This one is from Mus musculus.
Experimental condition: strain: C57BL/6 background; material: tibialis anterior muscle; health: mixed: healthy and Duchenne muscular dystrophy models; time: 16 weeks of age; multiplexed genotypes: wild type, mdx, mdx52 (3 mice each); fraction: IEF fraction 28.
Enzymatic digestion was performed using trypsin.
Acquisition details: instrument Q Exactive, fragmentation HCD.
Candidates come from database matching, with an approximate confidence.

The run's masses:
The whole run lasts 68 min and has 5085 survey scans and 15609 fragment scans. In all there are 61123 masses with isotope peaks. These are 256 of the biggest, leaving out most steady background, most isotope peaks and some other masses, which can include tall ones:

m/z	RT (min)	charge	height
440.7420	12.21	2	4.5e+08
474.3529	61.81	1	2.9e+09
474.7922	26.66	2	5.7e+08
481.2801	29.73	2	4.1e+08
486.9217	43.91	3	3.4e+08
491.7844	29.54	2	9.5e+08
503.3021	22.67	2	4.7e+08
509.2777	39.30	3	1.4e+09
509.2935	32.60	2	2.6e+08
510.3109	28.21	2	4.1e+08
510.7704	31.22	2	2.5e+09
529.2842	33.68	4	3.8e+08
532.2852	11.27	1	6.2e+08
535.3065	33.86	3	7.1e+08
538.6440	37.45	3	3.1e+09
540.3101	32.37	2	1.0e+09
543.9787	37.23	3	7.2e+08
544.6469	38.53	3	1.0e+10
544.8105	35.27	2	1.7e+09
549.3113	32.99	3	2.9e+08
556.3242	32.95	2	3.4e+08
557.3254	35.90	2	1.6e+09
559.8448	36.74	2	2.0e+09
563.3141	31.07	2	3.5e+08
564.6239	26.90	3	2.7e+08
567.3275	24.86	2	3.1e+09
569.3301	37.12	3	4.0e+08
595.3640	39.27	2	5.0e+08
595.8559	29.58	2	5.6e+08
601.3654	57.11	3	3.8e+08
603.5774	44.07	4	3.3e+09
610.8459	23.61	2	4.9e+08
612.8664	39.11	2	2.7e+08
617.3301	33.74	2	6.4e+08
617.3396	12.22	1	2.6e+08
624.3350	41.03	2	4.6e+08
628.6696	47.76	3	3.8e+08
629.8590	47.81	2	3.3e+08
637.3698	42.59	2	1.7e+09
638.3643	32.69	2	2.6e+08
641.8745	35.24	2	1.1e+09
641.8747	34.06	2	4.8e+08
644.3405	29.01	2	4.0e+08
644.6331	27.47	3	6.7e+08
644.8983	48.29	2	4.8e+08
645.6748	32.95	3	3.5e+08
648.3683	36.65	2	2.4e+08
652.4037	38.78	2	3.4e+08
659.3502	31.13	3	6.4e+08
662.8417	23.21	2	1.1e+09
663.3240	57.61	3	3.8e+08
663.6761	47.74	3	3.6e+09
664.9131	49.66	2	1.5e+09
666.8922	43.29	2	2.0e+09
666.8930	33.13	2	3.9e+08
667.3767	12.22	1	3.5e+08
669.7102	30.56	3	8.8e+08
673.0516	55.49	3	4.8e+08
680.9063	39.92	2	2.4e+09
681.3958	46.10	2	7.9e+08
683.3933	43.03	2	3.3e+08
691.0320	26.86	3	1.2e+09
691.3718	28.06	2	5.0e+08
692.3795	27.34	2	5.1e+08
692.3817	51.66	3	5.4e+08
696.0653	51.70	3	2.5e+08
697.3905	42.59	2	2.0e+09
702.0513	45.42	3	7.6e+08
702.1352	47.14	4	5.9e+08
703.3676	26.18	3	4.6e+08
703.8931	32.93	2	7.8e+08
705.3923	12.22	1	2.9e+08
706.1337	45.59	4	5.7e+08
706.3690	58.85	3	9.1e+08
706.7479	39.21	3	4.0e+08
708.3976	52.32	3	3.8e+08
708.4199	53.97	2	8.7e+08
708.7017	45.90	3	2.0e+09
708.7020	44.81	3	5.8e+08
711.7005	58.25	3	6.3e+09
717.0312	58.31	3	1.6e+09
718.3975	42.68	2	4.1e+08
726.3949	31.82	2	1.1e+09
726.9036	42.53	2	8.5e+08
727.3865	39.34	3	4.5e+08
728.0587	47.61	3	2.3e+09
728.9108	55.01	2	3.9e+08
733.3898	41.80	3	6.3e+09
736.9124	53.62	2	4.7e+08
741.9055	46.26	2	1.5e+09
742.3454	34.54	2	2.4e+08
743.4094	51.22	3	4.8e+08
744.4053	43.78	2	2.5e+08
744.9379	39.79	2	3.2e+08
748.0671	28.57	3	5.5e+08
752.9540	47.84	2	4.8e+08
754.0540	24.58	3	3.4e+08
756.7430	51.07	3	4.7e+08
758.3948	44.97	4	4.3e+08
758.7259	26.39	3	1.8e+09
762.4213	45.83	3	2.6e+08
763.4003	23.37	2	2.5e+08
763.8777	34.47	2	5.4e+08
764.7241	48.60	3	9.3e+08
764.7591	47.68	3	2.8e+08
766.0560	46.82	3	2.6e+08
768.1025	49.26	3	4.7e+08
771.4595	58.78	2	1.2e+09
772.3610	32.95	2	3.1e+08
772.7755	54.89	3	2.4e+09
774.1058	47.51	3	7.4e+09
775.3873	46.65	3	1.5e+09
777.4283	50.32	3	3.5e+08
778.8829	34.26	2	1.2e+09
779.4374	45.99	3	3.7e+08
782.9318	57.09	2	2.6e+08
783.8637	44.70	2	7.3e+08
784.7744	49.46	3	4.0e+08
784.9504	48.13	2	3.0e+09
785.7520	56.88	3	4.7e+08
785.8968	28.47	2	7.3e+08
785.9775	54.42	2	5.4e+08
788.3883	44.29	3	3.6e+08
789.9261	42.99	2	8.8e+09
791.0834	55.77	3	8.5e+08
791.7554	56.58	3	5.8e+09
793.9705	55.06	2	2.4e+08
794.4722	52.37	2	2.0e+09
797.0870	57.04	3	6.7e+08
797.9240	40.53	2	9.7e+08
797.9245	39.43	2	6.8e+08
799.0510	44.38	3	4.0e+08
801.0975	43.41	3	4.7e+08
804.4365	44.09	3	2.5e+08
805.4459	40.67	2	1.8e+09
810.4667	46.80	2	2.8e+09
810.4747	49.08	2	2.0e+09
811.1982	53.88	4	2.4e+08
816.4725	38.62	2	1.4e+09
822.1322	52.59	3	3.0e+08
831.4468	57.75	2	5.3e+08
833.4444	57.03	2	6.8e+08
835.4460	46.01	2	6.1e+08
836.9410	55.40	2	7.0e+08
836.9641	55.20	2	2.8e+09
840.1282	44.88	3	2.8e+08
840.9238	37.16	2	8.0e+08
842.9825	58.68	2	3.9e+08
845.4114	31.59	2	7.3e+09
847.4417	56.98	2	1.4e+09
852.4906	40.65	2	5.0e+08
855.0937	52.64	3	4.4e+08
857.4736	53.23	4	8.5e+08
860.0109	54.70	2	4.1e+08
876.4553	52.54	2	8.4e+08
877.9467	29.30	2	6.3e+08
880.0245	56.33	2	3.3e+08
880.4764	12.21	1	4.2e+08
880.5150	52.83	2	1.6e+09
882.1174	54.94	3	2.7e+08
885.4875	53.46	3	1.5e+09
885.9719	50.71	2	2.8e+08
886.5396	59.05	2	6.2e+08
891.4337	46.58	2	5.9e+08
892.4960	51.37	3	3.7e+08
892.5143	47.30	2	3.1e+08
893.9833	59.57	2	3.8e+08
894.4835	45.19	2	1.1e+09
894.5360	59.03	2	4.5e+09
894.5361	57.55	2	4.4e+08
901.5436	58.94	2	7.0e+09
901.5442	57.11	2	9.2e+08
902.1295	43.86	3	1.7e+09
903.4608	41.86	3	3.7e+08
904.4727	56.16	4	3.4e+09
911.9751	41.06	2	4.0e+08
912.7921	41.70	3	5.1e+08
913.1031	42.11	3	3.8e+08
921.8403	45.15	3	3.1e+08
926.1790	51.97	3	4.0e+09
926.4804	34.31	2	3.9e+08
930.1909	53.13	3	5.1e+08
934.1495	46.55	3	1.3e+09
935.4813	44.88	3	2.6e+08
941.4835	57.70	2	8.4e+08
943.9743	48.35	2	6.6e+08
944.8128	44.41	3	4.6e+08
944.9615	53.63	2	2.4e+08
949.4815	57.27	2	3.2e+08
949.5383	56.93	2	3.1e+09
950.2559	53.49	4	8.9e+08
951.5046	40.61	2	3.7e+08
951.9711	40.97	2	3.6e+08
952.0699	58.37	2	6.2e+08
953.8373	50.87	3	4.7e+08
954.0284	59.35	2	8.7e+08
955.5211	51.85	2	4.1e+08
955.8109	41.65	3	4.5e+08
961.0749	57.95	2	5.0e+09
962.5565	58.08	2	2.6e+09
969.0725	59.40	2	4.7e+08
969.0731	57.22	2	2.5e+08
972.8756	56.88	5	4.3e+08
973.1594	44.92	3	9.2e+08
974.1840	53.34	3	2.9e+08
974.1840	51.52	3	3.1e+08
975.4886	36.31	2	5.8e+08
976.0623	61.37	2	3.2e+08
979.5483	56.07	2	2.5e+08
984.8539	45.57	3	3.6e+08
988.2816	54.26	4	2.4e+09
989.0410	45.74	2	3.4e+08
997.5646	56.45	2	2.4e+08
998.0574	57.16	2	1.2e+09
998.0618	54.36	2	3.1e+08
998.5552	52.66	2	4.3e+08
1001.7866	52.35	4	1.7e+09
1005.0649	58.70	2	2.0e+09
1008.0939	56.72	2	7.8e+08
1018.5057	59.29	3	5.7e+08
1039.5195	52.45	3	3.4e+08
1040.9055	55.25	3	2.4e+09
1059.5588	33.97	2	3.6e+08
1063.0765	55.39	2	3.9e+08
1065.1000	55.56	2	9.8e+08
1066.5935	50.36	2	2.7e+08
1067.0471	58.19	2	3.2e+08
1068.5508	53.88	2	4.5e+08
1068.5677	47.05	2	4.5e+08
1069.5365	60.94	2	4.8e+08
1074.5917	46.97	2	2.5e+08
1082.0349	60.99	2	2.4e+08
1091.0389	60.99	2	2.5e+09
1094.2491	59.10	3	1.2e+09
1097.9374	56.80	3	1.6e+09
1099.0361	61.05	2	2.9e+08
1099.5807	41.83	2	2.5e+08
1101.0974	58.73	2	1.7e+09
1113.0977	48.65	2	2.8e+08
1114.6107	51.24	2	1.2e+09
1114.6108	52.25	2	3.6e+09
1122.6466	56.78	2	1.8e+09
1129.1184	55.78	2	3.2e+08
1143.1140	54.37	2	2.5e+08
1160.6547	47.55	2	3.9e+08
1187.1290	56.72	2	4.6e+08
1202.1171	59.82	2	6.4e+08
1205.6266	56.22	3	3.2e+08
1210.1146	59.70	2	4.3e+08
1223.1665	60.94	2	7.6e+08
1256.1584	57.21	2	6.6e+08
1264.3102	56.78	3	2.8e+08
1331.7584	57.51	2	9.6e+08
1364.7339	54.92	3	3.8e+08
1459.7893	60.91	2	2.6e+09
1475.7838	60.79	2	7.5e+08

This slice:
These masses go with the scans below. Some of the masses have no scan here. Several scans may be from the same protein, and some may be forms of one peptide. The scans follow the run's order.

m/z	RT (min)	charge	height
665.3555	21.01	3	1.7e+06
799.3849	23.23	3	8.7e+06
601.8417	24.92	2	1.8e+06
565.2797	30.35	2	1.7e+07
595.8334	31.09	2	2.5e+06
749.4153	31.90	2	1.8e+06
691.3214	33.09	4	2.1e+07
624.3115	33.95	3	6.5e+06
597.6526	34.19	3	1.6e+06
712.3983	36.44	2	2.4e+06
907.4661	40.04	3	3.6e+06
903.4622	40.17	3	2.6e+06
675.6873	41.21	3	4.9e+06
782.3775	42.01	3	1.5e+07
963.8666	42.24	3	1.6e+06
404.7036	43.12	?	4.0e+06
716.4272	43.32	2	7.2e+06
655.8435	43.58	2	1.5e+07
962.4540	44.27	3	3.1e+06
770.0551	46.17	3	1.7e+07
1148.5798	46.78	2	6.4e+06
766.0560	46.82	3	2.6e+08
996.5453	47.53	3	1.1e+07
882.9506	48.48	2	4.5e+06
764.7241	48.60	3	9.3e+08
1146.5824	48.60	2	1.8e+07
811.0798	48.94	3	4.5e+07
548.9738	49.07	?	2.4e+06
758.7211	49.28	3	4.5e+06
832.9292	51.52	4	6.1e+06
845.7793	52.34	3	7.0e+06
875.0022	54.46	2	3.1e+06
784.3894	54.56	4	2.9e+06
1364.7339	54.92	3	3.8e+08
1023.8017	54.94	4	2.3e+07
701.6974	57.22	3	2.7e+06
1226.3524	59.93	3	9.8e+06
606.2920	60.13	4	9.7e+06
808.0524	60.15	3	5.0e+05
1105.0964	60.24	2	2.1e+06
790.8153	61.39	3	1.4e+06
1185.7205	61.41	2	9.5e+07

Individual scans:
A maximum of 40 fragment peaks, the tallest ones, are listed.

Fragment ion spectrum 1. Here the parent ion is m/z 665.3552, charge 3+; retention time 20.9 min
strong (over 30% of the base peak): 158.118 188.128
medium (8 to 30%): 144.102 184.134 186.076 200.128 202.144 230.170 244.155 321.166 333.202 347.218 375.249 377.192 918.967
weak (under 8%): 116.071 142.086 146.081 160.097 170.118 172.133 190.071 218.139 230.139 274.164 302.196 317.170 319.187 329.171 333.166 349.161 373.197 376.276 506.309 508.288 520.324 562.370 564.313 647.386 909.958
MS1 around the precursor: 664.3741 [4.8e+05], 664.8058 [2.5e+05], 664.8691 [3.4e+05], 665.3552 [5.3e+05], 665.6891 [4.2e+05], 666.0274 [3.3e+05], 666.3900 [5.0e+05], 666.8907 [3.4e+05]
Likeliest peptide: (tmt)-EEK(tmt)EEEEQEK(tmt) (confidence 60%)
Peak assignments: tag ion 230.170 | y2-H2O++ 244.155 | y4-NH3++ 373.197 | y1 376.276

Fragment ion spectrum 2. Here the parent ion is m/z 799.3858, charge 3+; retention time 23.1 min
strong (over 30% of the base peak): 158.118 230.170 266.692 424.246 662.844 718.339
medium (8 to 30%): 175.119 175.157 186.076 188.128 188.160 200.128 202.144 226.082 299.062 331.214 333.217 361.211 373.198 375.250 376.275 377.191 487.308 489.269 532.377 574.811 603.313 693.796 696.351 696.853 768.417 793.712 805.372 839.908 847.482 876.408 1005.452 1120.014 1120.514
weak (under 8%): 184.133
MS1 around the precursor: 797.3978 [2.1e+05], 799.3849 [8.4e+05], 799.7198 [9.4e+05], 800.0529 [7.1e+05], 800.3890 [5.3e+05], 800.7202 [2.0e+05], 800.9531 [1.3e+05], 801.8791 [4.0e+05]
Likeliest peptide: (tmt)-MQNDSAENETAEGEEK(tmt)R (confidence 99%)
Peak assignments: y1 175.119 | tag ion 230.170 | y2++ 266.692 | y3++ 331.214 | a1 333.217 | b1 361.211 | y5++ 424.246 | EK(tmt) internal 487.308 | b2 489.269 | y2 532.377 | y8++ 574.811 | b3 603.313 | y10++ 696.351 | y10++ isotope 696.853 | b4 718.339 | precursor-NH3+++ 793.712 | b5 805.372 | y13++ 839.908 | y5 847.482 | b6 876.408 | b7 1005.452

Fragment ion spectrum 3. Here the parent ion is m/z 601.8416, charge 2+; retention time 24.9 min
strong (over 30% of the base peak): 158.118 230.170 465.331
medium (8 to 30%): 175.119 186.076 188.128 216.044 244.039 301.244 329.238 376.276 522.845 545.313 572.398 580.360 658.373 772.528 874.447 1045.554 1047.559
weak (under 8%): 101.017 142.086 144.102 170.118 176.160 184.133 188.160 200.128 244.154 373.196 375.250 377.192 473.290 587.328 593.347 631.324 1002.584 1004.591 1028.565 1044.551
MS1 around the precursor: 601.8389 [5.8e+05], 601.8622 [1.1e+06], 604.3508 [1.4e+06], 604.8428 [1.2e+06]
Likeliest peptide: (tmt)-VTDAD(-h2o)NK(tmt) (confidence 90%)
Peak assignments: tag ion 230.170 | a1 301.244 | b1 329.238 | y1 376.276 | y2-NH3 473.290 | b3 545.313 | y4 658.373 | y6 874.447

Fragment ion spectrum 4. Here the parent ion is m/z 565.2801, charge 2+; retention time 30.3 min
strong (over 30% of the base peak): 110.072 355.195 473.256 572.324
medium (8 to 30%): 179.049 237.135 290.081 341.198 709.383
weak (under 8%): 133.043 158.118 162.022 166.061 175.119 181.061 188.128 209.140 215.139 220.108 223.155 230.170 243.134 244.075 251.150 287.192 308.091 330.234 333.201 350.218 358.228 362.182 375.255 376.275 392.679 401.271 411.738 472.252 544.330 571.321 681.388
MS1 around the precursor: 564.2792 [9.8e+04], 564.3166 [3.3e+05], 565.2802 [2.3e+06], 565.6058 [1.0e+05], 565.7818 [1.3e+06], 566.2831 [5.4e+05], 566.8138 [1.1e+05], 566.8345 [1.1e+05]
Likeliest peptide: (tmt)-GADVHLEC(cam) (confidence 99%)
Peak assignments: Imm-H 110.072 | Imm-C(cam) 133.043 | y1 179.049 | VH-CO internal 209.140 | LE-CO internal 215.139 | HL-CO internal 223.155 | tag ion 230.170 | VH internal 237.135 | LE internal 243.134 | HL internal 251.150 | b1 287.192 | y2-H2O 290.081 | y2 308.091 | a2 330.234 | VHL internal 350.218 | b5++ 355.195 | b2 358.228 | b6++ 411.738 | b3 473.256 | a4 544.330 | b4 572.324 | a5 681.388 | b5 709.383

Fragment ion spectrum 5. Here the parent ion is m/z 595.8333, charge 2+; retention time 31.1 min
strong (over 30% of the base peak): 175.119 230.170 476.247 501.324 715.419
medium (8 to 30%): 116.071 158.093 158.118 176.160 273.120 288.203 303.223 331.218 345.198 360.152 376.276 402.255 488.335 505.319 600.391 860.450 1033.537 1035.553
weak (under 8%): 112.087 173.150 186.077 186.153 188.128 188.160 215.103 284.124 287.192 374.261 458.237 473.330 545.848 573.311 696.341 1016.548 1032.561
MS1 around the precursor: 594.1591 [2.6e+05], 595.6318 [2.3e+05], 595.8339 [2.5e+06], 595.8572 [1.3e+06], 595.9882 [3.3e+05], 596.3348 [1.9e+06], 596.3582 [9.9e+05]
Likeliest peptide: (tmt)-TAVVDVSDR (confidence 99%)
Peak assignments: Imm-R-NH3 112.087 | y1-NH3 158.093 | y1 175.119 | VD internal 215.103 | tag ion 230.170 | y2-NH3 273.120 | a1 303.223 | b1 331.218 | y3-NH3 360.152 | a2 374.261 | b2 402.255 | y4-H2O 458.237 | a3 473.330 | y4 476.247 | b3 501.324 | b4 600.391 | b5 715.419 | y8 860.450 | b8 1016.548

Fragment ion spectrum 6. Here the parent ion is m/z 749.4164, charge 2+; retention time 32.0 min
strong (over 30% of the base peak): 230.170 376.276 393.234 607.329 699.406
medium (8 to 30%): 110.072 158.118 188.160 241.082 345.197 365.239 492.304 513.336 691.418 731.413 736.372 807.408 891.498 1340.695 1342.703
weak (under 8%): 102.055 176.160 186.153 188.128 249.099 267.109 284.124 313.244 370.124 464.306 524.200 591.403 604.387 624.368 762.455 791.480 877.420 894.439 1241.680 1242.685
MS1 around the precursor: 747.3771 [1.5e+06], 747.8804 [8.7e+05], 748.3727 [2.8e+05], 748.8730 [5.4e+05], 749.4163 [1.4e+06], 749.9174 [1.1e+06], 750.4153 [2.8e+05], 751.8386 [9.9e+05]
Likeliest peptide: (tmt)-YVDEASK(succ)K(tmt) (confidence 90%)
Peak assignments: Imm-E 102.055 | tag ion 230.170 | a1 365.239 | y1 376.276 | b1 393.234 | a2 464.306 | b2 492.304 | y2 604.387 | b3 607.329 | y3 691.418 | b4 736.372 | y4 762.455 | b5 807.408 | y5 891.498 | b6 894.439

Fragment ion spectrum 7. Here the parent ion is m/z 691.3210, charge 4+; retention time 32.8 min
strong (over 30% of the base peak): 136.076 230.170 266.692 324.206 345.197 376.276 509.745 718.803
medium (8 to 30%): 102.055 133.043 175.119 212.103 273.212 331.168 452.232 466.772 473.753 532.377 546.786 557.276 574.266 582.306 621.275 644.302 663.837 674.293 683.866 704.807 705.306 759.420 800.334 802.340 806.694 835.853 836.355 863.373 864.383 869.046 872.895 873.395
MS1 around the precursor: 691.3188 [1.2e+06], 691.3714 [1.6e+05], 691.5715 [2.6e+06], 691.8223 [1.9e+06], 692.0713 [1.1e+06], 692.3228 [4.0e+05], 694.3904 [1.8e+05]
Likeliest peptide: (tmt)-DC(cam)RLEDEC(cam)EYAC(cam)GVEDRK(tmt) (confidence 99%)
Peak assignments: Imm-E 102.055 | Imm-C(cam) 133.043 | Imm-Y 136.076 | tag ion 230.170 | y2++ 266.692 | y3++ 324.206 | b3++ 331.168 | b1 345.197 | y1 376.276 | b5++ 452.232 | y6++ 466.772 | b6++ 509.745 | y2 532.377 | y7++ 546.786 | b7++ 574.266 | y8++ 582.306 | b3-NH3 644.302 | y9++ 663.837 | b9++ 718.803 | y4-NH3 759.420 | b10++ 800.334 | y17+++ 806.694 | b11++ 835.853 | b11++ isotope 836.355 | y12-NH3++ 864.383 | y12++ 872.895 | y12++ isotope 873.395

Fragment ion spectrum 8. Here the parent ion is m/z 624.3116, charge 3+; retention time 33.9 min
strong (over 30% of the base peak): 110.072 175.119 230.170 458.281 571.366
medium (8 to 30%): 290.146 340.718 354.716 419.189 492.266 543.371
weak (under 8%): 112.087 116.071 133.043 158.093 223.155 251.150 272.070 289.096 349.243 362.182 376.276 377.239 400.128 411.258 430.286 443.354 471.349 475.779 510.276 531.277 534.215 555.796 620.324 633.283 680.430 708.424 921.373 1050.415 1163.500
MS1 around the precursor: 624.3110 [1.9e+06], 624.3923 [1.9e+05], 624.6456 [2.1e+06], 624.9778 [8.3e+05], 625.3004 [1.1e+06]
Likeliest peptide: (tmt)-K(succ)IHLEC(cam)QVDEDR (confidence 90%)
Peak assignments: Imm-H 110.072 | Imm-R-NH3 112.087 | Imm-C(cam) 133.043 | y1-NH3 158.093 | y1 175.119 | IH-CO internal 223.155 | tag ion 230.170 | IH internal 251.150 | C(cam)Q internal 289.096 | y2 290.146 | b3++ 354.716 | b4++ 411.258 | y3 419.189 | a1 430.286 | b1 458.281 | b5++ 475.779 | y4 534.215 | a2 543.371 | b6++ 555.796 | b2 571.366 | y5 633.283 | a3 680.430 | b3 708.424 | y7 921.373 | y8 1050.415 | y9 1163.500

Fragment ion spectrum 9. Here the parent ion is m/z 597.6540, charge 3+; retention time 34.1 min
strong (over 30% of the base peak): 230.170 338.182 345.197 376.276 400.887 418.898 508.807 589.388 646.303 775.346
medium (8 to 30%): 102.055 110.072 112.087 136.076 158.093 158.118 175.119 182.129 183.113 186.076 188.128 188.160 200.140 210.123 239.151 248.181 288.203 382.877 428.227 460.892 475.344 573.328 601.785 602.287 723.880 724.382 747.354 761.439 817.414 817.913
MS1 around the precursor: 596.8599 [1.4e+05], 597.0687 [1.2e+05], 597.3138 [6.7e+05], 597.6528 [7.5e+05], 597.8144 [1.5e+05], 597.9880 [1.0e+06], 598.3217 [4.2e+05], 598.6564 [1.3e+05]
Likeliest peptide: (tmt)-DWDEVRGDNVK(tmt) (confidence 99%)
Peak assignments: Imm-E 102.055 | Imm-R-NH3 112.087 | tag ion 230.170 | b1 345.197 | y1 376.276 | VRGD internal 428.227 | y2 475.344 | y7++ 508.807 | y8++ 573.328 | y3 589.388 | b8++ 601.785 | b8++ isotope 602.287 | b3 646.303 | y10++ 723.880 | y10++ isotope 724.382 | a4 747.354 | y5 761.439 | b4 775.346

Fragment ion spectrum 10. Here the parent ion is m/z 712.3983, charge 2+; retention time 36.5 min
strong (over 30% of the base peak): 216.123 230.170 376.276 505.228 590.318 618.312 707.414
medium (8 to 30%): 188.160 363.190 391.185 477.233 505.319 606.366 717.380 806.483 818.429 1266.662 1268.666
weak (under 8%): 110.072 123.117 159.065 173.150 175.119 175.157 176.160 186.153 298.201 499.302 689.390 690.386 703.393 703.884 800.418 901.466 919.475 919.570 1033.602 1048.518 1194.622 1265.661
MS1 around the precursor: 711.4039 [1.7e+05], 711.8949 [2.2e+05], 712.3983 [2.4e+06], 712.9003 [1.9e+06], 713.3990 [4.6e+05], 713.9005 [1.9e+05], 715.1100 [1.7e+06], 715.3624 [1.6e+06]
Likeliest peptide: (tmt)-C(cam)N(deam)IVTTEK(tmt) (confidence 99%)
Peak assignments: tag ion 230.170 | y1 376.276 | a2 477.233 | b2 505.228 | y2 505.319 | a3 590.318 | y3 606.366 | b3 618.312 | a4 689.390 | y4-NH3 690.386 | precursor-H2O++ 703.393 | precursor-NH3++ 703.884 | y4 707.414 | b4 717.380 | b5-H2O 800.418 | y5 806.483 | b5 818.429 | b6-H2O 901.466 | b6 919.475 | y6 919.570 | b7 1048.518

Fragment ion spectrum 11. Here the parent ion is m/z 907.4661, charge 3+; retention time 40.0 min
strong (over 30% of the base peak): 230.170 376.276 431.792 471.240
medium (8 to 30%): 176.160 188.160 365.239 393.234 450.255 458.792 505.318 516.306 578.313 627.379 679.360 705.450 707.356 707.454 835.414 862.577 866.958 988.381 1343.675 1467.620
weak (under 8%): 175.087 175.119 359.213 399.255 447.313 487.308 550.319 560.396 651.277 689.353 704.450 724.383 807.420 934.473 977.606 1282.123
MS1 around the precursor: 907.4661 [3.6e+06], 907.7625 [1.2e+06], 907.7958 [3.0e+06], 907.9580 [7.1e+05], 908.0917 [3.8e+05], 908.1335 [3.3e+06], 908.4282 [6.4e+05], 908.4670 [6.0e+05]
Likeliest peptide: (tmt)-YGQEQW(ox)EEGDLYDK(tmt)EK(tmt) (confidence 35%)
Peak assignments: tag ion 230.170 | a1 365.239 | y1 376.276 | b1 393.234 | y3++ 431.792 | b2 450.255 | y2-H2O 487.308 | y2 505.318 | a3 550.319 | b3 578.313 | y6++ 627.379 | a4 679.360 | b4 707.356 | a5 807.420 | b5 835.414 | y3 862.577 | y11-H2O++ 934.473 | y4 977.606 | b10 1467.620

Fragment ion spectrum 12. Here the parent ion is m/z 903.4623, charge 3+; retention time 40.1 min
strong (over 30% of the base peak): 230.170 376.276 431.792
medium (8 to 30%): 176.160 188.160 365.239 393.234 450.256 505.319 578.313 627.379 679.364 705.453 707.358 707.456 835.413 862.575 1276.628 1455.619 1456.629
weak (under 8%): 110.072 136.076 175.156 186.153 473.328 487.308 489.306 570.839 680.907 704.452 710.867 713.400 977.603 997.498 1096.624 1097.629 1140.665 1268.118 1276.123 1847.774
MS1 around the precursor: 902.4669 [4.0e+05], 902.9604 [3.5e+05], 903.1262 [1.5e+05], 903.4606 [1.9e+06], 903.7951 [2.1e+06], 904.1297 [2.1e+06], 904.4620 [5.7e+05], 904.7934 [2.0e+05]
Likeliest peptide: (tmt)-YGQEQW(kyn)EEGDLYDK(tmt)EK(tmt) (confidence 85%)
Peak assignments: Imm-Y 136.076 | tag ion 230.170 | a1 365.239 | y1 376.276 | b1 393.234 | y3++ 431.792 | b2 450.256 | y2-H2O 487.308 | y4++ 489.306 | y2 505.319 | y5++ 570.839 | b3 578.313 | y6++ 627.379 | a4 679.364 | b4 707.358 | y8++ 713.400 | b5 835.413 | y3 862.575 | y4 977.603 | y5 1140.665 | b10 1455.619 | b10 isotope 1456.629

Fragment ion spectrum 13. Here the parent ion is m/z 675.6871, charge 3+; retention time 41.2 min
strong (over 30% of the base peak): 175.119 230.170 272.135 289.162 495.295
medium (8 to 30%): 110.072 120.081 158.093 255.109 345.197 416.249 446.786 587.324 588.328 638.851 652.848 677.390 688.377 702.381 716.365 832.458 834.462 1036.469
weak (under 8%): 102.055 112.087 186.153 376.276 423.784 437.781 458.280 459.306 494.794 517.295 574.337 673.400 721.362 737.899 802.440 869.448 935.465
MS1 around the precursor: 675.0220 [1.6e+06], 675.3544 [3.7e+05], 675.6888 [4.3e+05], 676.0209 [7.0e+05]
Likeliest peptide: (tmt)-WTK(tmt)N(deam)GEEVAFDNR (confidence 99%)
Peak assignments: Imm-E 102.055 | Imm-R-NH3 112.087 | Imm-F 120.081 | y1-NH3 158.093 | y1 175.119 | tag ion 230.170 | y2-NH3 272.135 | y2 289.162 | b1 416.249 | b3++ 437.781 | b4++ 495.295 | b2 517.295 | TK(tmt)N(deam) internal 574.337 | b6++ 588.328 | b7++ 652.848 | b8++ 702.381 | y6 721.362 | b9++ 737.899 | y9 1036.469

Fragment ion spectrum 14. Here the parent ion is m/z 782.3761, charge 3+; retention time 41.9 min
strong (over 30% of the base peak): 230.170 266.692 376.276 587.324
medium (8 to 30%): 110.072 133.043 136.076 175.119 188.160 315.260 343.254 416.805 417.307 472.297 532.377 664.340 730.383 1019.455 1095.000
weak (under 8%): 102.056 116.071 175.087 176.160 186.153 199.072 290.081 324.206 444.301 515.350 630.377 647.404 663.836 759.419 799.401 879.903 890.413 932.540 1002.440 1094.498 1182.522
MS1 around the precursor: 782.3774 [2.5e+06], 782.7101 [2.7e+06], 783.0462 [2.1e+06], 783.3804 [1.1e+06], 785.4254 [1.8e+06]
Compared with scan 7, the neutral mass is about 417.15 Da lighter. Shared peaks include scan 7's y1, y2, y2++, y3++ and y9++.
Likeliest peptide: (tmt)-LEDE(me)C(cam)EYAC(cam)GVEDRK(tmt) (confidence 90%)
Peak assignments: Imm-E 102.056 | Imm-C(cam) 133.043 | Imm-Y 136.076 | tag ion 230.170 | y2++ 266.692 | C(cam)E internal 290.081 | a1 315.260 | y3++ 324.206 | b1 343.254 | y1 376.276 | a2 444.301 | b2 472.297 | y2-NH3 515.350 | y2 532.377 | b3 587.324 | y3-NH3 630.377 | y3 647.404 | y9++ 663.836 | y9++ isotope 664.340 | b4 730.383 | y4-NH3 759.419 | y12++ 879.903 | b5 890.413 | y6 932.540 | b6 1019.455 | b7 1182.522

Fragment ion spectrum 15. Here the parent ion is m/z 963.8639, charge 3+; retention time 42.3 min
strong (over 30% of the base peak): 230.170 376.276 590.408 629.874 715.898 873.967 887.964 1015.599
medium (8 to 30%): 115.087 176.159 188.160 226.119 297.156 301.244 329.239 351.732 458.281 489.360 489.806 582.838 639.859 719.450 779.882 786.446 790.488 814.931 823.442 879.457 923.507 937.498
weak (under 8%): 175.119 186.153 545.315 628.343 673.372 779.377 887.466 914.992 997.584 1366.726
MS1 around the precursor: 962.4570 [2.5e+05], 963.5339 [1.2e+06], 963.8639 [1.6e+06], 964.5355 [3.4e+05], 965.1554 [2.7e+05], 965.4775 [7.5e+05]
Likeliest peptide: (tmt)-VESQLK(tmt)DGDTNEVPQAETLK(tmt) with an M+1 precursor (confidence 99%)
Peak assignments: PQ internal 226.119 | tag ion 230.170 | PQA internal 297.156 | a1 301.244 | b1 329.239 | y1 376.276 | b2 458.281 | y2 489.360 | b3 545.315 | y3 590.408 | b7++ 629.874 | b4 673.372 | b9++ 715.898 | y4 719.450 | y5 790.488 | b11-NH3++ 814.931 | b11++ 823.442 | b12-NH3++ 879.457 | b12++ 887.964 | b13++ 937.498 | y7-H2O 997.584 | y7 1015.599

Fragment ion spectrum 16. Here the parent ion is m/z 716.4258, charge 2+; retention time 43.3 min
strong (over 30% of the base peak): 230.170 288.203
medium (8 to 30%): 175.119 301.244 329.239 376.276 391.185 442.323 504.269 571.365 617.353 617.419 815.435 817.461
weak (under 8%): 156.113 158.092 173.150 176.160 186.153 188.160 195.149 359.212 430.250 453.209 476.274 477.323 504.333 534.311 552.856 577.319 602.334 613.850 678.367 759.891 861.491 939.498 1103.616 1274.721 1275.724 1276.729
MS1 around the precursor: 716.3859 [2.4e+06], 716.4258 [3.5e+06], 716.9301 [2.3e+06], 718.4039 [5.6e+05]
Likeliest peptide: (tmt)-VLEEDLQK(tmt) (confidence 99%)
Peak assignments: tag ion 230.170 | a1 301.244 | b1 329.239 | y1 376.276 | b2 442.323 | y2 504.333 | b3 571.365 | y3 617.419 | b5 815.435 | y5 861.491 | y7 1103.616

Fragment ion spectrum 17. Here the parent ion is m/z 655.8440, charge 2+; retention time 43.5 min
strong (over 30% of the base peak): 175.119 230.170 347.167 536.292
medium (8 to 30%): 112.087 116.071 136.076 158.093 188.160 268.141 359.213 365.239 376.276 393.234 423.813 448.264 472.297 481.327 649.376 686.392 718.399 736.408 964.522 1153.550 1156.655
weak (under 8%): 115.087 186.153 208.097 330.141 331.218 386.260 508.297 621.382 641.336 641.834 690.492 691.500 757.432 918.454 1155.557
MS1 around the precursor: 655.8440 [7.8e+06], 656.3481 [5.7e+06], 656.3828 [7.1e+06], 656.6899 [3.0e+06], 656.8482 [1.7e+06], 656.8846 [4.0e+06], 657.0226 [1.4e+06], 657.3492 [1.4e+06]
Likeliest peptide: (tmt)-YE(me)ISIDGDR (confidence 90%)
Peak assignments: Imm-R-NH3 112.087 | Imm-Y 136.076 | y1-NH3 158.093 | y1 175.119 | tag ion 230.170 | y3-NH3 330.141 | y3 347.167 | a1 365.239 | b1 393.234 | a2 508.297 | b2 536.292 | a3 621.382 | b3 649.376 | b4-H2O 718.399 | b4 736.408 | y8 918.454 | b6 964.522

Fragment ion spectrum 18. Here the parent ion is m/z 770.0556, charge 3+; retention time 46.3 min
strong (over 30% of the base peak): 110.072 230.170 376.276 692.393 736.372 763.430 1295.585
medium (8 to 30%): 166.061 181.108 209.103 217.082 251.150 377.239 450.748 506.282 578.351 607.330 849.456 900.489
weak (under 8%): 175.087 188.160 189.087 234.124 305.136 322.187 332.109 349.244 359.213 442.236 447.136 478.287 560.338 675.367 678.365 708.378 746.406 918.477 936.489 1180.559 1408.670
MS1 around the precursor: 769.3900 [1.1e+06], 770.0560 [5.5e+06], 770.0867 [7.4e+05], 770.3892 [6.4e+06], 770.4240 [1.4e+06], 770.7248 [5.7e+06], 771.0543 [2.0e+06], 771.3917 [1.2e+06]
Likeliest peptide: (tmt)-FETEISEDDIHANW(ox)K(tmt) (confidence 90%)
Peak assignments: Imm-H 110.072 | HA-CO internal 181.108 | SE-CO internal 189.087 | HA internal 209.103 | SE internal 217.082 | tag ion 230.170 | IH internal 251.150 | IHA internal 322.187 | SED internal 332.109 | a1 349.244 | y1 376.276 | b1 377.239 | y5-NH3++ 442.236 | SEDD internal 447.136 | y5++ 450.748 | a2 478.287 | b2 506.282 | y2-H2O 560.338 | y2 578.351 | b3 607.330 | y3-NH3 675.367 | y3 692.393 | a4 708.378 | b4 736.372 | y4-NH3 746.406 | y4 763.430 | b5 849.456 | y5 900.489 | b6-H2O 918.477 | b6 936.489 | b8 1180.559 | b9 1295.585 | b10 1408.670

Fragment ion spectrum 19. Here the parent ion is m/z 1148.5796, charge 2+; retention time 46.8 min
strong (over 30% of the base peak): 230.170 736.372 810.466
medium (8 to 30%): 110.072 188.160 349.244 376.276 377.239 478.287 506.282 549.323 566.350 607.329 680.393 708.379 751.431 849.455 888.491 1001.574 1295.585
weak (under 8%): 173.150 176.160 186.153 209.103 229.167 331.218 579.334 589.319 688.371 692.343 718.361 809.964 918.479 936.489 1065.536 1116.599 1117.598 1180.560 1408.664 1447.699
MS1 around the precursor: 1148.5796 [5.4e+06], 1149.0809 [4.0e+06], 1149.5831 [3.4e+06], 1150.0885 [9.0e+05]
Relative to scan 18, this peptide measures about 12.00 Da lighter. Shared peaks include scan 18's b3, b4, b5, b6, b8, b9, b10 and y1. Moved by the same mass: scan 18's y2 to 566.350, y3 to 680.393, y4 to 751.431, y5 to 888.491.
Likeliest peptide: (tmt)-FETEISEDDIHANW(kyn)K(tmt) (confidence 90%)
Peak assignments: Imm-H 110.072 | HA internal 209.103 | tag ion 230.170 | a1 349.244 | y1 376.276 | b1 377.239 | a2 478.287 | b2 506.282 | y2-NH3 549.323 | y2 566.350 | a3 579.334 | b3-H2O 589.319 | b3 607.329 | y3 680.393 | a4 708.379 | b4-H2O 718.361 | b4 736.372 | y4 751.431 | b5 849.455 | y5 888.491 | b6-H2O 918.479 | b6 936.489 | y6 1001.574 | b7 1065.536 | y7 1116.599 | y7 isotope 1117.598 | b8 1180.560 | b9 1295.585 | b10 1408.664 | y10 1447.699

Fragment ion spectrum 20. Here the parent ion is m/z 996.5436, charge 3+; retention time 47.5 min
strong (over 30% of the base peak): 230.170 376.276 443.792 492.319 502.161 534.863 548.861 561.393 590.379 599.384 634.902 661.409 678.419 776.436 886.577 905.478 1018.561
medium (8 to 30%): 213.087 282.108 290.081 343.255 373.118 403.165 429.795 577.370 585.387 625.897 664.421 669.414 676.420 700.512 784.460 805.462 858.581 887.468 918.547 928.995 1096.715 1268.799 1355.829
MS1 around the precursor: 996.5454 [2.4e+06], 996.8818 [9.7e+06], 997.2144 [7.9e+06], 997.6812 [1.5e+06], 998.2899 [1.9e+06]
Likeliest peptide: (tmt)-LK(tmt)GEPLTASPDC(cam)EIIEDGK(succ)K(tmt) (confidence 90%)
Peak assignments: PD internal 213.087 | tag ion 230.170 | C(cam)E internal 290.081 | b1 343.255 | PDC(cam) internal 373.118 | y1 376.276 | C(cam)EI internal 403.165 | b4++ 443.792 | b5++ 492.319 | PDC(cam)E internal 502.161 | b6++ 548.861 | b7-H2O++ 590.379 | b7++ 599.384 | b8-H2O++ 625.897 | b8++ 634.902 | y3 661.409 | b9-H2O++ 669.414 | b9++ 678.419 | b2 700.512 | y4 776.436 | b11++ 784.460 | a4 858.581 | b4 886.577 | y5-H2O 887.468 | y5 905.478 | b13++ 928.995 | y6 1018.561 | b6 1096.715 | b8 1268.799 | b9 1355.829

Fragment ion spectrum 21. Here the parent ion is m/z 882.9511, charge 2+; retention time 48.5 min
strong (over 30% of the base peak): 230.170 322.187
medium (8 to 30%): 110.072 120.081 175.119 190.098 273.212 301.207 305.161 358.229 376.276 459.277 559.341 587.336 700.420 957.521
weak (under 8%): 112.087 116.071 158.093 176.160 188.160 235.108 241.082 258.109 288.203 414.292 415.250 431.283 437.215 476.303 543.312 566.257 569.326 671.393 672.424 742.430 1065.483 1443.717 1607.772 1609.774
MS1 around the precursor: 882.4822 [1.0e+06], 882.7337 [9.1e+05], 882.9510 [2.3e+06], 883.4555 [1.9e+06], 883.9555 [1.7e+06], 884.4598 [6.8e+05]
Likeliest peptide: not identified

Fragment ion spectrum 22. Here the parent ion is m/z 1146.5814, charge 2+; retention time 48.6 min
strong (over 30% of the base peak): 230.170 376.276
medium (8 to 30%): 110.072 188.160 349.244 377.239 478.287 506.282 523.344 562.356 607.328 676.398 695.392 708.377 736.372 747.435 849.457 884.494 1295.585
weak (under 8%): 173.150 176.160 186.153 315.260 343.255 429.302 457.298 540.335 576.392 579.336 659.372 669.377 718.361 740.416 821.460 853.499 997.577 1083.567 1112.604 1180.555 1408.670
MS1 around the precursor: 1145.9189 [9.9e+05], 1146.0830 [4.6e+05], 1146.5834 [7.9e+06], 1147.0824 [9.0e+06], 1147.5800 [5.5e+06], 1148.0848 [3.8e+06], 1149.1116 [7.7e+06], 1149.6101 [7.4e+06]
Compared with scan 19, this peptide measures about 4.00 Da lighter. The peaks in common include scan 19's b2, b3, b4, b5, b8, b9, b10 and y1. Moved by the same mass: that scan's y2 to 562.356, y3 to 676.398, y4 to 747.435, y5 to 884.494, y6 to 997.577.
Likeliest peptide: (tmt)-FETEISEDDIHANWK(tmt) (confidence 99%)
Peak assignments: Imm-H 110.072 | tag ion 230.170 | a1 349.244 | y1 376.276 | b1 377.239 | a2 478.287 | b2 506.282 | y2 562.356 | a3 579.336 | b3 607.328 | y3-NH3 659.372 | y3 676.398 | a4 708.377 | b4-H2O 718.361 | b4 736.372 | y4 747.435 | a5 821.460 | b5 849.457 | y5 884.494 | y6 997.577 | y7 1112.604 | b8 1180.555 | b9 1295.585 | b10 1408.670

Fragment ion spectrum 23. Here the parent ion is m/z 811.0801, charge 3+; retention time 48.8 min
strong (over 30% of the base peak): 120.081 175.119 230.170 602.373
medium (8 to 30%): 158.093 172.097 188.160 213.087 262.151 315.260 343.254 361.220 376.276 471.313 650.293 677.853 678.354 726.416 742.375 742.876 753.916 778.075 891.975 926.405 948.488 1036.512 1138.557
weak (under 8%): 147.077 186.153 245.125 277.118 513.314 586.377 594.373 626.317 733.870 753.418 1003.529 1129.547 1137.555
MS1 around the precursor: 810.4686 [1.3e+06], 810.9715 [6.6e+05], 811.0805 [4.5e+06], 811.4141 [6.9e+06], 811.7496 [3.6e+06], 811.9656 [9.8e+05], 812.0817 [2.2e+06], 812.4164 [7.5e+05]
Likeliest peptide: (tmt)-VFEK(succ)DEAK(tmt)FEC(cam)EVSR (confidence 85%)
Peak assignments: Imm-F 120.081 | y1-NH3 158.093 | y1 175.119 | tag ion 230.170 | y2-NH3 245.125 | y2 262.151 | y3 361.220 | y5 650.293 | y9++ 677.853 | y9++ isotope 678.354 | y10++ 742.375 | y10++ isotope 742.876 | b8++ 753.418 | b8++ isotope 753.916 | y7 926.405 | b5 948.488

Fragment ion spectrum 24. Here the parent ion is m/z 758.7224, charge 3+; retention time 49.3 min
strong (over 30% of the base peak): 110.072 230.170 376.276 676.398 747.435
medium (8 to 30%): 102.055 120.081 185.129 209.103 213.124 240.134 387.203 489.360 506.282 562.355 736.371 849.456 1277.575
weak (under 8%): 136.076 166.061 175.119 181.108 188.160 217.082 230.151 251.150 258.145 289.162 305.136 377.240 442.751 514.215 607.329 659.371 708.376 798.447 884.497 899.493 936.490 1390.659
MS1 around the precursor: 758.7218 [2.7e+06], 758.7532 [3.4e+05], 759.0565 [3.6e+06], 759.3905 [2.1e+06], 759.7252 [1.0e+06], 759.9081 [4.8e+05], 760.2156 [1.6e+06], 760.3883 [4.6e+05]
Likeliest peptide: (tmt)-FETEISED(-h2o)DIHANWK(tmt) (confidence 40%) / (tmt)-FETEISEDD(-h2o)IHANWK(tmt) (confidence 40%) / (tmt)-FETEISE(-h2o)DDIHANWK(tmt) (confidence 5%)
Same sequence; the site is what is uncertain.
Peak assignments for the first candidate: Imm-E 102.055 | Imm-H 110.072 | Imm-F 120.081 | HA-CO internal 181.108 | HA internal 209.103 | SE internal 217.082 | tag ion 230.170 | IH internal 251.150 | y1 376.276 | b1 377.240 | y5++ 442.751 | b2 506.282 | y2 562.355 | b3 607.329 | y3-NH3 659.371 | y3 676.398 | a4 708.376 | b4 736.371 | y4 747.435 | b5 849.456 | y5 884.497 | b6 936.490 | b9 1277.575 | b10 1390.659

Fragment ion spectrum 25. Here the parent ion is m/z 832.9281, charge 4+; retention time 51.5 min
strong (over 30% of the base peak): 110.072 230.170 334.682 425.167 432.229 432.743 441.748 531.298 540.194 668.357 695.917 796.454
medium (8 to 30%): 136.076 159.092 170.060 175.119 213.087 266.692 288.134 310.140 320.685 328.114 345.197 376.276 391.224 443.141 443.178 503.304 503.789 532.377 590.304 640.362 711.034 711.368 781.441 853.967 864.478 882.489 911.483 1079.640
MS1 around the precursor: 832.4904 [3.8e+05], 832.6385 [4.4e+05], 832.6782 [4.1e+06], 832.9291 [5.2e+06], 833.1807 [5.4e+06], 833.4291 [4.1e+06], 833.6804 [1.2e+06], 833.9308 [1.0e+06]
Likeliest peptide: (tmt)-DSVHLTWEPPDDDGGSPLTGYVVEK(tmt)R with an M+1 precursor (confidence 99%)
Peak assignments: Imm-H 110.072 | Imm-Y 136.076 | Imm-W 159.092 | y1 175.119 | PD internal 213.087 | tag ion 230.170 | y2++ 266.692 | TW internal 288.134 | PPD internal 310.140 | PDD internal 328.114 | b4++ 334.682 | b1 345.197 | b5++ 391.224 | PPDD internal 425.167 | b2 432.229 | b6-H2O++ 432.743 | b6++ 441.748 | PDDD internal 443.141 | a3 503.304 | b3 531.298 | y2 532.377 | PPDDD internal 540.194 | b8-H2O++ 590.304 | a4 640.362 | b4 668.357 | y10++ 695.917 | y18+++ 711.034 | y18+++ isotope 711.368 | b5 781.441 | y13++ 796.454 | y14++ 853.967 | b6-H2O 864.478 | b6 882.489 | y15++ 911.483 | y7 1079.640

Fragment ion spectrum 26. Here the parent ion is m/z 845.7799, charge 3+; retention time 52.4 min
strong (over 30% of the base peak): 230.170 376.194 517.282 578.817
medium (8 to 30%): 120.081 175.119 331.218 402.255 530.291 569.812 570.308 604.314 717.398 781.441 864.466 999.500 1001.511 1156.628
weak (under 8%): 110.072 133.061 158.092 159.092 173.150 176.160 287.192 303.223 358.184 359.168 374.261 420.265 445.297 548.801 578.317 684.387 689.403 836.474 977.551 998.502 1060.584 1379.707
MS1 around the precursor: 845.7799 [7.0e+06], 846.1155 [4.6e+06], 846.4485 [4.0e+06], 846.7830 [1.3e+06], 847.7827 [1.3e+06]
Likeliest peptide: (tmt)-TAN(deam)SIFLTWDPPK(tmt)NDGGSR (confidence 99%)
Peak assignments: Imm-F 120.081 | y1-NH3 158.092 | Imm-W 159.092 | y1 175.119 | tag ion 230.170 | a1 303.223 | b1 331.218 | y4-H2O 358.184 | y4-NH3 359.168 | a2 374.261 | y4 376.194 | b2 402.255 | b3 517.282 | y8++ 530.291 | y9-H2O++ 569.812 | y9-NH3++ 570.308 | y9++ 578.817 | b4 604.314 | PK(tmt)ND internal 684.387 | a5 689.403 | b5 717.398 | PPK(tmt)ND internal 781.441 | a6 836.474 | b6 864.466 | b7 977.551 | y16-NH3++ 1001.511 | b8-H2O 1060.584 | y9 1156.628 | b10 1379.707

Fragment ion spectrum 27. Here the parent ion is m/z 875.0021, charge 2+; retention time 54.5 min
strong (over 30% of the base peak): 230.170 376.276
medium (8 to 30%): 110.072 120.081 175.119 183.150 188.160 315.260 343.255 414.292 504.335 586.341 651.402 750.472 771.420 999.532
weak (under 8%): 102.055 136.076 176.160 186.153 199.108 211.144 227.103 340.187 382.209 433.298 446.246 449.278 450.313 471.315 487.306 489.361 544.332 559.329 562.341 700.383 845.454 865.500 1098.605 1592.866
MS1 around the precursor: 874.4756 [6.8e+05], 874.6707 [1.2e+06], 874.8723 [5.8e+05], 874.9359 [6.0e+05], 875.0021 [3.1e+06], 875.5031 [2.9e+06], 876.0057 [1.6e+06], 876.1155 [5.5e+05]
Likeliest peptide: (tmt)-LAGDNALDVFQK(tmt) (confidence 99%)
Peak assignments: Imm-F 120.081 | tag ion 230.170 | a1 315.260 | b1 343.255 | y1 376.276 | b2 414.292 | b3 471.315 | y2-NH3 487.306 | y2 504.335 | b4 586.341 | y3 651.402 | b5 700.383 | y4 750.472 | b6 771.420 | y5 865.500 | b8 999.532 | b9 1098.605

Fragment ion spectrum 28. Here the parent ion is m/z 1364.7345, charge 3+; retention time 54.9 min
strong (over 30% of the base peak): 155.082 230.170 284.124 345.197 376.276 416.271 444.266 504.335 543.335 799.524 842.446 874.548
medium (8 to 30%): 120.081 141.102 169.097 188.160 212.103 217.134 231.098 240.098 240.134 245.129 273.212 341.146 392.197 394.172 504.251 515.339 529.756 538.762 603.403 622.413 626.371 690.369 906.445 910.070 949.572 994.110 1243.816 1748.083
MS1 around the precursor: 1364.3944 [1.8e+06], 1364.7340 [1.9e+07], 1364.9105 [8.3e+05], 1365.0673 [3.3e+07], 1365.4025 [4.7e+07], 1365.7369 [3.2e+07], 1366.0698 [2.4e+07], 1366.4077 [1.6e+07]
Likeliest peptide: (tmt)-DVVM(ox)TDTSITEEQAGPGEPAAPFFISK(tmt)PVVQK(tmt) (confidence 90%)
Peak assignments: Imm-F 120.081 | PA-CO internal 141.102 | GP internal 155.082 | PA internal 169.097 | GPG internal 212.103 | PF-CO internal 217.134 | tag ion 230.170 | TE internal 231.098 | PAA internal 240.134 | PF internal 245.129 | PGE internal 284.124 | GPGE internal 341.146 | b1 345.197 | y1 376.276 | PFF internal 392.197 | a2 416.271 | b2 444.266 | y2 504.335 | a3 515.339 | b3 543.335 | y3 603.403 | y7++ 622.413 | b4-CH4SO 626.371 | b4 690.369 | y5 799.524 | b6-CH4SO 842.446 | y11++ 874.548 | b6 906.445 | y12++ 910.070 | PFFISK(tmt) internal 949.572 | y14++ 994.110 | y7 1243.816 | y11 1748.083

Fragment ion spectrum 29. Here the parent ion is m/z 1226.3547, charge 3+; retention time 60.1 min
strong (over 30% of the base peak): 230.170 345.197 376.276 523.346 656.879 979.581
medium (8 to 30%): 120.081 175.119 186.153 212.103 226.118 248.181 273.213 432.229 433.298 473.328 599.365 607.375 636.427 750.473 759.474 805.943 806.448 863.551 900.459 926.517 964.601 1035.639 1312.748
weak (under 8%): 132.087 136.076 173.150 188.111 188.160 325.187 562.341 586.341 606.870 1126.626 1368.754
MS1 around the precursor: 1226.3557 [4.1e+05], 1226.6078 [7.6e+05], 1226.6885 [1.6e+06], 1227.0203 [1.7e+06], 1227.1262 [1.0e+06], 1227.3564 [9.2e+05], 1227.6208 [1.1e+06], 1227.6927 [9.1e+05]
Likeliest peptide: (tmt)-DGK(tmt)PLK(succ)DSPNIQTSFLDNIATLNIFK(tmt) (confidence 85%)
Peak assignments: Imm-F 120.081 | PN internal 212.103 | tag ion 230.170 | PNI internal 325.187 | b1 345.197 | y1 376.276 | y2 523.346 | b6++ 599.365 | y3 636.427 | b7++ 656.879 | y4 750.473 | b3 759.474 | b10++ 805.943 | b10++ isotope 806.448 | y5 863.551 | b12++ 926.517 | y6 964.601 | y7 1035.639 | b7 1312.748

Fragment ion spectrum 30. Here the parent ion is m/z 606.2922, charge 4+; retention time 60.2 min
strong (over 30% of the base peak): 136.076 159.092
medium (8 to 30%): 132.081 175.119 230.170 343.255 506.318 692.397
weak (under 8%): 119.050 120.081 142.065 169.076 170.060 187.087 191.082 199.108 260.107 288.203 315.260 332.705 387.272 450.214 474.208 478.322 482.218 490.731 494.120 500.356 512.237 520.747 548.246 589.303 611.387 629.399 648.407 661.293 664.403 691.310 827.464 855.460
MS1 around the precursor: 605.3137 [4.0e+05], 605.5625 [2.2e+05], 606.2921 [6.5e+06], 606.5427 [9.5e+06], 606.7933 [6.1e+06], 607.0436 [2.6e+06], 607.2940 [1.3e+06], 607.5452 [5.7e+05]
Likeliest peptide: (tmt)-IYWYWPEDNVC(cam)ELVIR with a calcium ion in place of two protons (+37.947 Da) (unlocalised) (confidence 90%)
Peak assignments: Imm-Y 136.076 | Imm-W 159.092 | y1 175.119 | tag ion 230.170 | VC(cam) internal 260.107 | y2 288.203 | a1 315.260 | b1 343.255 | y3 387.272 | a2 478.322 | PED(ca)N internal 494.120 | y4 500.356 | b2 506.318 | y5-H2O 611.387 | y5 629.399 | a3 664.403 | y11++ 691.310 | b3 692.397 | a4 827.464 | b4 855.460

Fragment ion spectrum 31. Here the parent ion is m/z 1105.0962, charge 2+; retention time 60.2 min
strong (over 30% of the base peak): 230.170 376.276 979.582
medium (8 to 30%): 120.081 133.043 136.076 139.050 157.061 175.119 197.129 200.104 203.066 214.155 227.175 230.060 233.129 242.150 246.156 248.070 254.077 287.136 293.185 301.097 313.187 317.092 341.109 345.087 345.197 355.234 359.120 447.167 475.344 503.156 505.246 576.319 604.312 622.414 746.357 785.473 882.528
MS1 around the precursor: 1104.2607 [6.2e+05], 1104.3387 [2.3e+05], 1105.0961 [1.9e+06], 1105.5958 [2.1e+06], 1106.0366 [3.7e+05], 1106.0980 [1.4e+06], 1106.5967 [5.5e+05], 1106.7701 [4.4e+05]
Likeliest peptide: DSC(cam)SAQILILEPPYFVK(tmt) (confidence 90%)
Peak assignments: Imm-F 120.081 | Imm-C(cam) 133.043 | Imm-Y 136.076 | AQ internal 200.104 | b2 203.066 | QI-CO internal 214.155 | IL internal 227.175 | SC(cam)-H2O internal 230.060 | tag ion 230.170 | QI internal 242.150 | SC(cam) internal 248.070 | SAQ internal 287.136 | AQI internal 313.187 | b3-H2O 345.087 | QIL internal 355.234 | y1 376.276 | C(cam)SAQ internal 447.167 | y2 475.344 | b5-H2O 503.156 | PPYF internal 505.246 | PPYFV internal 604.312 | y3 622.414 | y4 785.473 | y5 882.528 | y6 979.582

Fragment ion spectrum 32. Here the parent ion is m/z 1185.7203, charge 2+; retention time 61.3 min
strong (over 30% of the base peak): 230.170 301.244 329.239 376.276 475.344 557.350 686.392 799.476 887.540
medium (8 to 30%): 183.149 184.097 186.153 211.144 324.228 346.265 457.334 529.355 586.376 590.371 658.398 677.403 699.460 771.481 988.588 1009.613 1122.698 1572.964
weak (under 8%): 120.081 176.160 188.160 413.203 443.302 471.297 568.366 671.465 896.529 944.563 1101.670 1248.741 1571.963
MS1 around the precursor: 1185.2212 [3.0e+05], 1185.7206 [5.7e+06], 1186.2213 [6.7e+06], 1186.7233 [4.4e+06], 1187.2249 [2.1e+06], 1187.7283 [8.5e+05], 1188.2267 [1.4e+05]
Likeliest peptide: (tmt)-VK(succ)ELPLIFITPLSDVK(tmt) (confidence 85%)
Peak assignments: Imm-F 120.081 | LP-CO internal 183.149 | LP internal 211.144 | tag ion 230.170 | a1 301.244 | LPL internal 324.228 | b1 329.239 | y1 376.276 | PLSD internal 413.203 | y2-H2O 457.334 | PLIF internal 471.297 | y2 475.344 | a2 529.355 | b2 557.350 | y3 590.371 | a3 658.398 | y4 677.403 | b3 686.392 | a4 771.481 | b4 799.476 | y6 887.540 | b5 896.529 | y7 988.588 | b6 1009.613 | y8 1101.670 | b7 1122.698 | y9 1248.741 | y12 1571.963

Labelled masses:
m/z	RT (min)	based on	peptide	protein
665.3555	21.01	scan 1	(tmt)-EEK(tmt)EEEEQEK(tmt) (uncertain)	Cald1, if the peptide is right
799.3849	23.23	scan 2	(tmt)-MQNDSAENETAEGEEK(tmt)R	Cald1
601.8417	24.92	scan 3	(tmt)-VTDAD(-h2o)NK(tmt)	Ttn
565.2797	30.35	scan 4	(tmt)-GADVHLEC(cam)	Ttn
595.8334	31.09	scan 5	(tmt)-TAVVDVSDR	Ttn
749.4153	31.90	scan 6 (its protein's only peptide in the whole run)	(tmt)-YVDEASK(succ)K(tmt)	Rps16 (rests on one peptide)
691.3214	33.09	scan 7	(tmt)-DC(cam)RLEDEC(cam)EYAC(cam)GVEDRK(tmt)	Ttn
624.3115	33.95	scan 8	(tmt)-K(succ)IHLEC(cam)QVDEDR	Ttn
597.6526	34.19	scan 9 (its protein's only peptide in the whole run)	(tmt)-DWDEVRGDNVK(tmt)	Yes1 (rests on one peptide)
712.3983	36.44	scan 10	(tmt)-C(cam)N(deam)IVTTEK(tmt)	Ttn
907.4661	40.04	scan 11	(tmt)-YGQEQW(ox)EEGDLYDK(tmt)EK(tmt) (only a guess)	Ttn, if the peptide is right
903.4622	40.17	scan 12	(tmt)-YGQEQW(kyn)EEGDLYDK(tmt)EK(tmt)	Ttn
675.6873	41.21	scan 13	(tmt)-WTK(tmt)N(deam)GEEVAFDNR	Ttn
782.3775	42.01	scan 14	(tmt)-LEDE(me)C(cam)EYAC(cam)GVEDRK(tmt)	Ttn
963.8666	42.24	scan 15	(tmt)-VESQLK(tmt)DGDTNEVPQAETLK(tmt) with an M+1 precursor	Ttn
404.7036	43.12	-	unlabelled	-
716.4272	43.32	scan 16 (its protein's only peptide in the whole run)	(tmt)-VLEEDLQK(tmt)	Nudt18 (rests on one peptide)
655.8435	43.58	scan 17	(tmt)-YE(me)ISIDGDR	Ttn
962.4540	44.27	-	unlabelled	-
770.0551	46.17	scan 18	(tmt)-FETEISEDDIHANW(ox)K(tmt)	Ttn
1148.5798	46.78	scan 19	(tmt)-FETEISEDDIHANW(kyn)K(tmt)	Ttn
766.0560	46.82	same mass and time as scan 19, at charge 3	(tmt)-FETEISEDDIHANW(kyn)K(tmt)	Ttn
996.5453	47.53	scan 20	(tmt)-LK(tmt)GEPLTASPDC(cam)EIIEDGK(succ)K(tmt)	Ttn
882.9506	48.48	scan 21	unlabelled	-
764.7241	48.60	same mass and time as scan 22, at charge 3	(tmt)-FETEISEDDIHANWK(tmt)	Ttn
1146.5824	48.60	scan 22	(tmt)-FETEISEDDIHANWK(tmt)	Ttn
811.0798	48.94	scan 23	(tmt)-VFEK(succ)DEAK(tmt)FEC(cam)EVSR	Ttn
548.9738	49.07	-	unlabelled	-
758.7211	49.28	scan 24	(tmt)-FETEISED(-h2o)DIHANWK(tmt) (site uncertain)	Ttn
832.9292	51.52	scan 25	(tmt)-DSVHLTWEPPDDDGGSPLTGYVVEK(tmt)R with an M+1 precursor	Ttn
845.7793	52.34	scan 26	(tmt)-TAN(deam)SIFLTWDPPK(tmt)NDGGSR	Ttn
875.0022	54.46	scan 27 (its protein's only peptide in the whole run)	(tmt)-LAGDNALDVFQK(tmt)	Alox12 (rests on one peptide)
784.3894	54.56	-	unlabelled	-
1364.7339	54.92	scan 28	(tmt)-DVVM(ox)TDTSITEEQAGPGEPAAPFFISK(tmt)PVVQK(tmt)	Ttn
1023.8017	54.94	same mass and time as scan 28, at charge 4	(tmt)-DVVM(ox)TDTSITEEQAGPGEPAAPFFISK(tmt)PVVQK(tmt)	Ttn
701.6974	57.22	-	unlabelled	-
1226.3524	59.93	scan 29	(tmt)-DGK(tmt)PLK(succ)DSPNIQTSFLDNIATLNIFK(tmt)	Ttn
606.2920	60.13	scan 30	(tmt)-IYWYWPEDNVC(cam)ELVIR, carrying a calcium ion in place of two protons (+37.947 Da) at an undetermined site	Ttn
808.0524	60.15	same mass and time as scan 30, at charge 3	(tmt)-IYWYWPEDNVC(cam)ELVIR with a calcium ion in place of two protons (+37.947 Da); the site is not settled	Ttn
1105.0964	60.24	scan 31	DSC(cam)SAQILILEPPYFVK(tmt)	Ttn
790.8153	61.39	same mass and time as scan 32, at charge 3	(tmt)-VK(succ)ELPLIFITPLSDVK(tmt)	Ttn
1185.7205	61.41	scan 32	(tmt)-VK(succ)ELPLIFITPLSDVK(tmt)	Ttn

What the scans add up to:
- Scans 3, 4, 5, 7, 8, 10, 12, 13, 14, 15, 17, 18, 19, 20, 22, 23, 24, 25, 26, 28, 29, 30, 31 and 32: 21 peptides of Titin (Ttn, A2ASS6). These scans cover residues 1063-1094, 1690-1705, 2130-2145, 4204-4223, 4487-4493, 4548-4559, 6676-6684, 6920-6927, 8301-8308, 8837-8853, 8981-9006, 9591-9599, 13574-13593, 13624-13654, 13915-13929, 14555-14567, 14672-14689, 15291-15316 and 15389-15407 of its 35213 residues. Scan 11 may belong here too.